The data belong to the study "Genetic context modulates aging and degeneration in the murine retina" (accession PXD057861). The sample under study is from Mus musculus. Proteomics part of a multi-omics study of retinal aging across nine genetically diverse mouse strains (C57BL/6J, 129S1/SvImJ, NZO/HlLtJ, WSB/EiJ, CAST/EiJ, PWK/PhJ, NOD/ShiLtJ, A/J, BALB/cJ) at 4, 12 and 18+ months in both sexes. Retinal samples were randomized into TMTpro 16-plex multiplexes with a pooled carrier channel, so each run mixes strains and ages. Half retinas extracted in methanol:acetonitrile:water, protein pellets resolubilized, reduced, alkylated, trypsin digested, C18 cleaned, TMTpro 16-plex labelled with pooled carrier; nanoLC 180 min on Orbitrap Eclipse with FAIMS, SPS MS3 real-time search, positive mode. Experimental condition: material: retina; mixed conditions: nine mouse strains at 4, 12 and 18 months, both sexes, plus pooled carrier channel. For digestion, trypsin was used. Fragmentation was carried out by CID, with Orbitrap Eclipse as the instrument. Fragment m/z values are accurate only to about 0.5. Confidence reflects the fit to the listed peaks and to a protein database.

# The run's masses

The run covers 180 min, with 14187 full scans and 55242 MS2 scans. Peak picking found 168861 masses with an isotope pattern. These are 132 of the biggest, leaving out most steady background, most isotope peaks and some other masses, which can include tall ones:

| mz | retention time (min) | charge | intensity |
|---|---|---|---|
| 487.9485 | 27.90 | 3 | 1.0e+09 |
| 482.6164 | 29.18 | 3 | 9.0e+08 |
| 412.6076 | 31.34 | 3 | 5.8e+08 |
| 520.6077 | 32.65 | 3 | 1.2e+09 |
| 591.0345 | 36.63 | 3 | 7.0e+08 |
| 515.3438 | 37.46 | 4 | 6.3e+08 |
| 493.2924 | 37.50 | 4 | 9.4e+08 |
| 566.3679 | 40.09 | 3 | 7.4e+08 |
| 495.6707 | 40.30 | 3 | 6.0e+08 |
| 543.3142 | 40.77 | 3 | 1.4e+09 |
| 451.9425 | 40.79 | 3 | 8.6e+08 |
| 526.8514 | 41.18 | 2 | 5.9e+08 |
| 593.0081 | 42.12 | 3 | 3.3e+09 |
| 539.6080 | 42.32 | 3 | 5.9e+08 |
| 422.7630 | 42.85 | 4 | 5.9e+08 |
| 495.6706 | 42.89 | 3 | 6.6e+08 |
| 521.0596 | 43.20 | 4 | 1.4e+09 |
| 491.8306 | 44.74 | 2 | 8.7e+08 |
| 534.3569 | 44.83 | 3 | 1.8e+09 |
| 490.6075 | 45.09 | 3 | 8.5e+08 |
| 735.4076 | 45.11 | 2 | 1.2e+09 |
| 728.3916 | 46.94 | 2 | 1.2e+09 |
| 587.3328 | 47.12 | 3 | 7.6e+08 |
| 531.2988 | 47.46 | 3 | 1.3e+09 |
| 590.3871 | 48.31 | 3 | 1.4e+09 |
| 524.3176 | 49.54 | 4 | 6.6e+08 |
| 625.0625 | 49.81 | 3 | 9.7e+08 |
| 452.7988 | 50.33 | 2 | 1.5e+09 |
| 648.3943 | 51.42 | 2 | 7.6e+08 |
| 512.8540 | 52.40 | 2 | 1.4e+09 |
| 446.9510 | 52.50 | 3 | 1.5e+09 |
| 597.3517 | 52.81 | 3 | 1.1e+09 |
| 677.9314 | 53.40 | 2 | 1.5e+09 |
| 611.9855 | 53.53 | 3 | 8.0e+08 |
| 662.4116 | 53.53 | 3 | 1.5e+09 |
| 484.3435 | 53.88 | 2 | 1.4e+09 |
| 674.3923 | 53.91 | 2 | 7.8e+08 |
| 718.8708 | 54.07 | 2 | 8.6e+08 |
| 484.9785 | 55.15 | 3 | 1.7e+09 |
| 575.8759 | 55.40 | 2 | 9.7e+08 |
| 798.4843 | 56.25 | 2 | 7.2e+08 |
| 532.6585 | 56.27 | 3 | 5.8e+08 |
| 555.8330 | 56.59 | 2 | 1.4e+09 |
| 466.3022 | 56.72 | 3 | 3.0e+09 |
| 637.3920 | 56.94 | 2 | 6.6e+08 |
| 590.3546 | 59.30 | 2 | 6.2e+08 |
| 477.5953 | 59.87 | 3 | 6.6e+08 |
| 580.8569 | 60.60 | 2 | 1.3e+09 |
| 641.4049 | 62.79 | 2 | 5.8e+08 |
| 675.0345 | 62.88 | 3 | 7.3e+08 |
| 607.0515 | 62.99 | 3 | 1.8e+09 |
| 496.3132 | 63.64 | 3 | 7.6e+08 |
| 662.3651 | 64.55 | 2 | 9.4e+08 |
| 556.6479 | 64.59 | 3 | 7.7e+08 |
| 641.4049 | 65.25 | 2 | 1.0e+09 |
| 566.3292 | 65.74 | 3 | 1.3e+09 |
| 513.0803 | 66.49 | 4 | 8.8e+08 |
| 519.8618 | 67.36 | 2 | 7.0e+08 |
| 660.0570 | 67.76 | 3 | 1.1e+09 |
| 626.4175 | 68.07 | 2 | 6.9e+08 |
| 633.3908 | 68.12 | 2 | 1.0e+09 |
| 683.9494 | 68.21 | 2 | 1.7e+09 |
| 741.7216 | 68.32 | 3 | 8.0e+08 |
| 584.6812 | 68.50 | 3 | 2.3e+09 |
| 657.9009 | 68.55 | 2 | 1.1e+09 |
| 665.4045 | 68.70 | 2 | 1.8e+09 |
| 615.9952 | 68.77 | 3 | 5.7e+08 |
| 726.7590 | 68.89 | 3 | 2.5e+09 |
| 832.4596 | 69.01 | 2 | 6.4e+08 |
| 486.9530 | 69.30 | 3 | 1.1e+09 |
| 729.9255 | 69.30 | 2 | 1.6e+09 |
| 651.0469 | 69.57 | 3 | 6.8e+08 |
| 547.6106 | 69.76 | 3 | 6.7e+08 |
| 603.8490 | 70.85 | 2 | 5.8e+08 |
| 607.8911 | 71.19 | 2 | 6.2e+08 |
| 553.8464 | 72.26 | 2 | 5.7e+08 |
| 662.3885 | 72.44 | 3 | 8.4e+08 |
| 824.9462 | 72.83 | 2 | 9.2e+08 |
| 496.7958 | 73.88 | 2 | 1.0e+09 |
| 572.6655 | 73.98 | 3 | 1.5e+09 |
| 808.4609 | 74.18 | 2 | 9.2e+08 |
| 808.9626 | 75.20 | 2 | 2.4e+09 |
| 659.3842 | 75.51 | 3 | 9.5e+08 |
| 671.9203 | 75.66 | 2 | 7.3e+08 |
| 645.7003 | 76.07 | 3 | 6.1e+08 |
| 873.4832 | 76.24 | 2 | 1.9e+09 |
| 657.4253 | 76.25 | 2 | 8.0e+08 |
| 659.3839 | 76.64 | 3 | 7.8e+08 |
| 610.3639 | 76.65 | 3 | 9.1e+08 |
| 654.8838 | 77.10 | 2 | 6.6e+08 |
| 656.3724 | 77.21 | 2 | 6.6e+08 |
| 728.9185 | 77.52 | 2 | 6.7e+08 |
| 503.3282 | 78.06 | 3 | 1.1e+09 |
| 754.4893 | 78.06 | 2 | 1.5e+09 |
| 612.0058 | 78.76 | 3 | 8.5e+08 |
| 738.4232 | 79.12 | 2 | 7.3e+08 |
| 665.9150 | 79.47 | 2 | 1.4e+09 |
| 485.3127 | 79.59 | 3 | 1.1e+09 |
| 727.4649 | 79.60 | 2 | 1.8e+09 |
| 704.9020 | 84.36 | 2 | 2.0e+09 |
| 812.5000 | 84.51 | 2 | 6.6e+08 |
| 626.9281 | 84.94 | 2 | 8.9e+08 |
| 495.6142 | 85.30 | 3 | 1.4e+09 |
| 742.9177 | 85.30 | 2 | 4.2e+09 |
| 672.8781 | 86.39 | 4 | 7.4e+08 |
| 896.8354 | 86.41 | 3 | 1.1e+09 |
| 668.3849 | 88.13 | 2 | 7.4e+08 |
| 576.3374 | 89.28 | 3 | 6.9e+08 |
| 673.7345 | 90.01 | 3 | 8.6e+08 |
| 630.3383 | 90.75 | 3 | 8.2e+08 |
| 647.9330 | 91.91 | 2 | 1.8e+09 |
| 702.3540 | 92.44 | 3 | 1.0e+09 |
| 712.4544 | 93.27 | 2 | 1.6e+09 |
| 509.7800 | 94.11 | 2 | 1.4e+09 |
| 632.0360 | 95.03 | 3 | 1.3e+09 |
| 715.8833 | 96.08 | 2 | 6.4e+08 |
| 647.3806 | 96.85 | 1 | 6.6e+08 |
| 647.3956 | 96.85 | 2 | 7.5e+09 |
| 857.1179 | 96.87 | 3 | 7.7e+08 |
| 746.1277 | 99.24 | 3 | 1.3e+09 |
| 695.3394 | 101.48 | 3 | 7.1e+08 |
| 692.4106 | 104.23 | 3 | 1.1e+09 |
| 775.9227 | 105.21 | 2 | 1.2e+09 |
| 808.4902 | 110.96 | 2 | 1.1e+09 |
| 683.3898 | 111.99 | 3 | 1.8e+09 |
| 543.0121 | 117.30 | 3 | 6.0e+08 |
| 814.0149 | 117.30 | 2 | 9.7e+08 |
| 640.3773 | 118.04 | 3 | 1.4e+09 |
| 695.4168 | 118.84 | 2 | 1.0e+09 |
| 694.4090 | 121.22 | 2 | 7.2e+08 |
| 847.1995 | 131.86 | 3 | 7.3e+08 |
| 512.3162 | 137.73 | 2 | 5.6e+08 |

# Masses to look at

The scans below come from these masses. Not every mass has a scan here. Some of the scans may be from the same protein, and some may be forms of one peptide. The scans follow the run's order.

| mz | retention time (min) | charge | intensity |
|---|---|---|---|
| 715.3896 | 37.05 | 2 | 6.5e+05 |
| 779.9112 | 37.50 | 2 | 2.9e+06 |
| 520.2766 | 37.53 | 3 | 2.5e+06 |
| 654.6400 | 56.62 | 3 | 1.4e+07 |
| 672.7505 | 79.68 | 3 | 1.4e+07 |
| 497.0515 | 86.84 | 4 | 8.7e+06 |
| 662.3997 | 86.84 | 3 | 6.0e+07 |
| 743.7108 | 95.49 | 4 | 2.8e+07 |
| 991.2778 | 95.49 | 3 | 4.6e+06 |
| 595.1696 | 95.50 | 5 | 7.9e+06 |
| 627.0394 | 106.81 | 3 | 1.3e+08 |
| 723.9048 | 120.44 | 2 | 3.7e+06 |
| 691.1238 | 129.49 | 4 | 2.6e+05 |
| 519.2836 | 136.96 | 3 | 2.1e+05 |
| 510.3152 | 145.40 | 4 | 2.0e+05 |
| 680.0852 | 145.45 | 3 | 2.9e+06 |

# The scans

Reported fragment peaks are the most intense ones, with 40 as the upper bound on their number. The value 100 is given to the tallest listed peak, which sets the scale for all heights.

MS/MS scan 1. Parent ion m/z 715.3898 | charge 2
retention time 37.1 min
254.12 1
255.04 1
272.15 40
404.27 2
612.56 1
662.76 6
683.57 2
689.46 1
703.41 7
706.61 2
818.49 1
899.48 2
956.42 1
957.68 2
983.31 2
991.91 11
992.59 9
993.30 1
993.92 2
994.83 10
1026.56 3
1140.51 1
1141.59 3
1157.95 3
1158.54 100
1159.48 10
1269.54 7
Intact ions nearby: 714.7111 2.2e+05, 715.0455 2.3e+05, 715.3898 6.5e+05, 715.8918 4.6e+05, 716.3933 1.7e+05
Peptide matches:
  [+304.2071]-VNGQPVGSDPR, probability 99%
From: MAGUK p55 subfamily member 2 (Mpp2, Q9WV34)
Ions assigned:
  254.12 y2-H2O
  272.15 y2
  404.27 b1
  703.41 b4
  706.61 parent-H2O^2+
  899.48 b6
  1141.59 b9-NH3
  1158.54 b9
  1159.48 b9 13C

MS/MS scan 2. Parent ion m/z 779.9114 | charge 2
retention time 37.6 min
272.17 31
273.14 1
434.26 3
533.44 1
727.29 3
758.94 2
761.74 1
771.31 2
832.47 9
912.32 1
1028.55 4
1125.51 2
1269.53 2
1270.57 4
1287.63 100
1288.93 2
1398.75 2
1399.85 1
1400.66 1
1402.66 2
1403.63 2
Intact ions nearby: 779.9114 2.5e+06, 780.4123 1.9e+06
Against scan 1, this peptide measures about 129.04 Da heavier. Shared peaks include scan 1's y2. Moved by the same mass: scan 1's b4 to 832.47 (b5 here), b6 to 1028.55 (b7 here), b9 to 1287.63 (b10 here).
Peptide matches:
  [+304.2071]-EVNGQPVGSDPR, probability 99%
From: MAGUK p55 subfamily member 2 (Mpp2, Q9WV34)
Ions assigned:
  272.17 y2
  434.26 b1
  727.29 y7
  832.47 b5
  1028.55 b7
  1125.51 y11
  1269.53 b10-H2O
  1270.57 b10-NH3
  1287.63 b10

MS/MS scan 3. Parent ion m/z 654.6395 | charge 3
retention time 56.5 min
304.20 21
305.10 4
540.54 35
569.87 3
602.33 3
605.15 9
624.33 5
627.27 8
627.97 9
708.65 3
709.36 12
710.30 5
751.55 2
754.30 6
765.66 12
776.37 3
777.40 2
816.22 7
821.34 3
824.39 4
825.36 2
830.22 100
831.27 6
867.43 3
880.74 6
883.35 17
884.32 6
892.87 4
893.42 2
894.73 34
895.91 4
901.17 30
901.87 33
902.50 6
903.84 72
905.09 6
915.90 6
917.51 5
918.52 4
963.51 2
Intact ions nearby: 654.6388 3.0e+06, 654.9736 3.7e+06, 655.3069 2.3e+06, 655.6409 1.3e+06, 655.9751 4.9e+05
Peptide matches:
  [+304.2071]-C[+57.0215]C[+57.0215]EEVRDYIEER, probability 99%
From: Guanine nucleotide-binding protein G(T) subunit gamma-T1 (Gngt1, Q61012)
Ions assigned:
  304.20 y2
  540.54 y8^2+
  569.87 b6^2+
  605.15 y9^2+
  627.27 b7^2+
  709.36 y5
  710.30 y5 13C
  754.30 b3
  765.66 b9^2+
  824.39 y6
  825.36 y6 13C
  830.22 b10^2+
  883.35 b4
  884.32 b4 13C
  894.73 b11^2+

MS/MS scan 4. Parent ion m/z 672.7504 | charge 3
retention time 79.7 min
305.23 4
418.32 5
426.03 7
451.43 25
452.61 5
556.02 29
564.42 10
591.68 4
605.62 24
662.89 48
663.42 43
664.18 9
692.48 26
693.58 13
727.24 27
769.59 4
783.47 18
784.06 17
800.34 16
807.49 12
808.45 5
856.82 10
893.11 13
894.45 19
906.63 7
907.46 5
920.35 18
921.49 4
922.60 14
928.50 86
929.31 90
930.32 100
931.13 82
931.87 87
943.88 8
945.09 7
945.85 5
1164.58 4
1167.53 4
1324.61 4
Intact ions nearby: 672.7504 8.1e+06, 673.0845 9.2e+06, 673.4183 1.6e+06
Peptide matches:
  [+304.2071]-LK[+304.2071]MEVDQLK[+304.2071], probability 99%
From: Guanine nucleotide-binding protein G(T) subunit gamma-T1 (Gngt1, Q61012)
Ions assigned:
  418.32 b1
  426.03 b2^2+
  451.43 y1
  452.61 y1 13C
  556.02 b4^2+
  564.42 y2
  605.62 b5^2+
  662.89 b6^2+
  692.48 y3
  693.58 y3 13C
  727.24 b7^2+
  783.47 b8^2+
  800.34 y8^2+
  807.49 y4
  808.45 y4 13C
  906.63 y5
  907.46 y5 13C
  1324.61 b6

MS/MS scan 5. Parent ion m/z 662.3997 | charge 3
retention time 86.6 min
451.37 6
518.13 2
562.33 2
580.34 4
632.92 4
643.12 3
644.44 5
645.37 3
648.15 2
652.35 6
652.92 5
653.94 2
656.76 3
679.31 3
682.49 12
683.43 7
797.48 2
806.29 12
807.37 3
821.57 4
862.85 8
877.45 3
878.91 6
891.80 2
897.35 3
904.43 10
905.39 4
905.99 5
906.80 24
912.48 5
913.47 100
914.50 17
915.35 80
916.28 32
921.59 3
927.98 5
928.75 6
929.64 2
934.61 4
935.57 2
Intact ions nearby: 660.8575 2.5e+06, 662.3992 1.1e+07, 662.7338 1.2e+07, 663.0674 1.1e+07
Peptide matches:
  [+304.2071]-SSTVQNLLRPPIISR, probability 99%
From: Retinoschisin (Rs1, Q9Z1L4)
Ions assigned:
  451.37 a2
  562.33 b3-H2O
  580.34 b3
  679.31 b4
  682.49 y6
  683.43 y6 13C
  806.29 b12^2+
  904.43 b6-NH3
  905.39 b6-NH3 13C
  921.59 b6

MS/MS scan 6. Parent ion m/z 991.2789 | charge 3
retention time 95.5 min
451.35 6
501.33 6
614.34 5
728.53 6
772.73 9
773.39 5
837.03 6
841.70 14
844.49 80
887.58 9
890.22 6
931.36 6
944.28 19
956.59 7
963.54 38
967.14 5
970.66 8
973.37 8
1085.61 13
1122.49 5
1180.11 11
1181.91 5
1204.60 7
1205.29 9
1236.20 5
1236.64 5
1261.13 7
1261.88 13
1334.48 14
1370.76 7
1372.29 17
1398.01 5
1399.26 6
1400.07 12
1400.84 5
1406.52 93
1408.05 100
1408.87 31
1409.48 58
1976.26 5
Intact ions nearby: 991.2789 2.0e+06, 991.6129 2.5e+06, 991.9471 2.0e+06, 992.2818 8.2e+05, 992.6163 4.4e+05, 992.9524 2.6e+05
Peptide matches:
  [+304.2071]-PVINIEDLTEK[+304.2071]DK[+304.2071]LK[+304.2071], probability 99%
From: Guanine nucleotide-binding protein G(T) subunit gamma-T1 (Gngt1, Q61012)
Ions assigned:
  451.35 y1
  501.33 b2
  614.34 b3
  728.53 b4
  772.73 y5^2+
  837.03 y6^2+
  841.70 b5
  887.58 y7^2+
  931.36 b11^2+
  944.28 y8^2+
  970.66 b6
  1085.61 b7
  1180.11 y12^2+
  1204.60 b13^2+
  1236.64 y13^2+
  1261.13 b14^2+
  1976.26 b12

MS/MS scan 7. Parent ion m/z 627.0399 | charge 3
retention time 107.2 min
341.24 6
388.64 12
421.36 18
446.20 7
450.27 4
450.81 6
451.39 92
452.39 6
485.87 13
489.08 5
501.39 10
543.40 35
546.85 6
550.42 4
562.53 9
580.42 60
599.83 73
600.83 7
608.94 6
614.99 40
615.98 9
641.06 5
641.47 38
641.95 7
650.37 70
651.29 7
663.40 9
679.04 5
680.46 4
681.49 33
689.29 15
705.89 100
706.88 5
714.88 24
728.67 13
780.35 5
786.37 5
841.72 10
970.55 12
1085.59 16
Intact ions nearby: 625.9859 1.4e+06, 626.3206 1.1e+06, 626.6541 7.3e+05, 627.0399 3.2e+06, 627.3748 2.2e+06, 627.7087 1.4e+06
Against scan 6, the neutral mass is about 1092.72 Da lighter. Shared peaks include that scan's b2, b4, b5, b6, b7 and y1. Shifted by that mass, divided by the ion's charge: scan 6's b14^2+ to 714.88 (b10^2+ here), y7^2+ to 341.24 (y3^2+ here).
Peptide matches:
  [+304.2071]-PVINIEDLTEK[+304.2071], probability 99%
From: Guanine nucleotide-binding protein G(T) subunit gamma-T1 (Gngt1, Q61012)
Ions assigned:
  341.24 y3^2+
  421.36 b5^2+
  451.39 y1
  452.39 y1 13C
  485.87 b6^2+
  501.39 b2
  543.40 b7^2+
  562.53 y2-H2O
  580.42 y2
  599.83 b8^2+
  641.47 b9-H2O^2+
  650.37 b9^2+
  663.40 y3-H2O
  681.49 y3
  705.89 b10-H2O^2+
  714.88 b10^2+
  728.67 b4
  841.72 b5
  970.55 b6
  1085.59 b7

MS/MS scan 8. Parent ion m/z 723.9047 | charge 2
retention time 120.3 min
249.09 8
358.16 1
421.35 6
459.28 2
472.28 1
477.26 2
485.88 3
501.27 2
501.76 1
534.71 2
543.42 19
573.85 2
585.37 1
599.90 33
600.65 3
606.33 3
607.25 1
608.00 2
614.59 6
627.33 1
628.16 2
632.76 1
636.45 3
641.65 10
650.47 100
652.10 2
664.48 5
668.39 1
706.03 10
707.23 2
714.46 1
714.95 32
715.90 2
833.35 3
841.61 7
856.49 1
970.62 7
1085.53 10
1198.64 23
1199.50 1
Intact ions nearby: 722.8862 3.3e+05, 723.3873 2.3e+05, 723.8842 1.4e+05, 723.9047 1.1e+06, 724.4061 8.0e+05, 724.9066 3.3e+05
Relative to scan 7, this peptide measures about 432.30 Da lighter. Recurring here: scan 7's b5, b6 and b7. Shifted by that mass: scan 7's y3 to 249.09 (y2 here).
Peptide matches:
  [+304.2071]-PVINIEDLTE, probability 99%
From: Guanine nucleotide-binding protein G(T) subunit gamma-T1 (Gngt1, Q61012)
Ions assigned:
  249.09 y2
  459.28 y4-H2O
  477.26 y4
  606.33 y5
  607.25 y5 13C
  614.59 b3
  714.95 parent-H2O^2+
  833.35 y7
  841.61 b5
  970.62 b6
  1085.53 b7
  1198.64 b8
  1199.50 b8 13C

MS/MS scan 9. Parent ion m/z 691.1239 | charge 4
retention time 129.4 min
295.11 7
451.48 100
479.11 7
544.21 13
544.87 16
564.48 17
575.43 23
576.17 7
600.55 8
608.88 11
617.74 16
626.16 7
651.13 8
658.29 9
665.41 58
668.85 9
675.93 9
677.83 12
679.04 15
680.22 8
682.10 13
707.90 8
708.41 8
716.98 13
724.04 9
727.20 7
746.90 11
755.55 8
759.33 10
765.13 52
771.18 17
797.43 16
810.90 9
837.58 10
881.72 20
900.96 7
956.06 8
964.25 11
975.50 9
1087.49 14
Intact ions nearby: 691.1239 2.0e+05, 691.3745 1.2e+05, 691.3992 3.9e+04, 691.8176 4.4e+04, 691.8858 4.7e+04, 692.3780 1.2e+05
Peptide matches:
  [+304.2071]-GNVPSSELQIYTWMDATLK[+304.2071], probability 90%
From: Histone deacetylase complex subunit SAP18 (Sap18, O55128)
Ions assigned:
  451.48 y1
  564.48 y2
  575.43 b3
  608.88 b9^2+
  665.41 y3 or b10^2+
  707.90 y9-H2O^2+
  716.98 y9^2+
  746.90 b11^2+
  759.33 b5
  797.43 b12^2+
  837.58 y11^2+
  881.72 b13-H2O^2+
  956.06 b14^2+
  975.50 b7

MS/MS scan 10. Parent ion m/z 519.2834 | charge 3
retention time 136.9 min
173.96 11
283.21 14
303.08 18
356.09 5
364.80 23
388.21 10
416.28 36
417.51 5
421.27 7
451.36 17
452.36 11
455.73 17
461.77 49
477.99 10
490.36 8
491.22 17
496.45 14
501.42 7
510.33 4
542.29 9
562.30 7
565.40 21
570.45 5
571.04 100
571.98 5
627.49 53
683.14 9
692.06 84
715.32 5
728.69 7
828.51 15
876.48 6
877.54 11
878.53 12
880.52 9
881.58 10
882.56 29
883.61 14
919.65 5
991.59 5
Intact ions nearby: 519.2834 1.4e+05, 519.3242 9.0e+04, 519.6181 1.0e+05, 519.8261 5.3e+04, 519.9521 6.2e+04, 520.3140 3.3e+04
Peptide matches:
  [+42.0106]-MELGELLYNK[+304.2071], probability 99%
From: Dynactin subunit 5 (Dctn5, Q9QZB9)
Ions assigned:
  173.96 b1
  283.21 y2^2+
  303.08 b2
  364.80 y3^2+
  388.21 a3
  416.28 b3
  421.27 y4^2+
  451.36 y1
  477.99 y5^2+
  496.45 b8^2+
  542.29 y6^2+
  565.40 y2
  571.04 y7^2+
  627.49 y8^2+
  683.14 y9-H2O^2+
  692.06 y9^2+
  715.32 b6
  728.69 y3
  828.51 b7
  991.59 b8

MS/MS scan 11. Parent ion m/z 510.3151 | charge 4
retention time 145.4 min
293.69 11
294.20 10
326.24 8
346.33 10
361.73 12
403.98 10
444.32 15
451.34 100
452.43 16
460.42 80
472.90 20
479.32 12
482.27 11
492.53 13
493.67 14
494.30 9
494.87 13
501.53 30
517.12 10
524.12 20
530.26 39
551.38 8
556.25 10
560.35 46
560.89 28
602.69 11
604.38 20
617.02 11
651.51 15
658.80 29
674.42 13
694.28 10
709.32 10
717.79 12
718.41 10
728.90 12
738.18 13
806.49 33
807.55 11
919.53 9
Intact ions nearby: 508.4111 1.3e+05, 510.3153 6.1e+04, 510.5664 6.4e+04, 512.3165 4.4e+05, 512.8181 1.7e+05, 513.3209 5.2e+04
Peptide matches:
  [+304.2071]-ISVSDLINGIASLK[+304.2071], probability 99%
From: Leukocyte surface antigen CD47 (Cd47, A0A2R8W6P0)
Ions assigned:
  326.24 y3^2+
  361.73 y4^2+
  451.34 y1
  452.43 y1 13C
  460.42 b6^2+
  517.12 b7^2+
  551.38 y8-H2O^2+
  560.35 y8^2+
  602.69 b9^2+
  604.38 b3
  617.02 y9^2+
  651.51 y3
  658.80 b10^2+
  674.42 y10^2+
  694.28 b11^2+
  718.41 y11^2+
  738.18 b12^2+
  806.49 b5
  807.55 b5 13C
  919.53 b6

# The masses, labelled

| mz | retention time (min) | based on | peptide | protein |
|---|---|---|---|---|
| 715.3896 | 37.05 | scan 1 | [+304.2071]-VNGQPVGSDPR | Mpp2 |
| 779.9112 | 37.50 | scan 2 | [+304.2071]-EVNGQPVGSDPR | Mpp2 |
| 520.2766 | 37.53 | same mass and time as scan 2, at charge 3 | [+304.2071]-EVNGQPVGSDPR | Mpp2 |
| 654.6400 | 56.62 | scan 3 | [+304.2071]-C[+57.0215]C[+57.0215]EEVRDYIEER | Gngt1 |
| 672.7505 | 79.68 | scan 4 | [+304.2071]-LK[+304.2071]MEVDQLK[+304.2071] | Gngt1 |
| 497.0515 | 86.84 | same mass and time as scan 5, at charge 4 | [+304.2071]-SSTVQNLLRPPIISR | Rs1 |
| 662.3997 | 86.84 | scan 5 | [+304.2071]-SSTVQNLLRPPIISR | Rs1 |
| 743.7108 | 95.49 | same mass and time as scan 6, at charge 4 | [+304.2071]-PVINIEDLTEK[+304.2071]DK[+304.2071]LK[+304.2071] | Gngt1 |
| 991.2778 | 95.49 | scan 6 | [+304.2071]-PVINIEDLTEK[+304.2071]DK[+304.2071]LK[+304.2071] | Gngt1 |
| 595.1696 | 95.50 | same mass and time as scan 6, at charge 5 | [+304.2071]-PVINIEDLTEK[+304.2071]DK[+304.2071]LK[+304.2071] | Gngt1 |
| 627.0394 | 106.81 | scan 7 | [+304.2071]-PVINIEDLTEK[+304.2071] | Gngt1 |
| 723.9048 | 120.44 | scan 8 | [+304.2071]-PVINIEDLTE | Gngt1 |
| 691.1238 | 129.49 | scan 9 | [+304.2071]-GNVPSSELQIYTWMDATLK[+304.2071] | Sap18 |
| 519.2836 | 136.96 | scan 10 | [+42.0106]-MELGELLYNK[+304.2071] | Dctn5 |
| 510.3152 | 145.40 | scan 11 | [+304.2071]-ISVSDLINGIASLK[+304.2071] | Cd47 |
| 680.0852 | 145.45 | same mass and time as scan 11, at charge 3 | [+304.2071]-ISVSDLINGIASLK[+304.2071] | Cd47 |

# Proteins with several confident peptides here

- Scans 1 and 2: 2 peptides of MAGUK p55 subfamily member 2 (Mpp2, Q9WV34). These scans cover residues 187-198 of its 552 residues.
- Scans 3, 4, 6, 7 and 8: 5 peptides of Guanine nucleotide-binding protein G(T) subunit gamma-T1 (Gngt1, Q61012). These scans cover residues 2-23 and 36-47 of its 74 residues.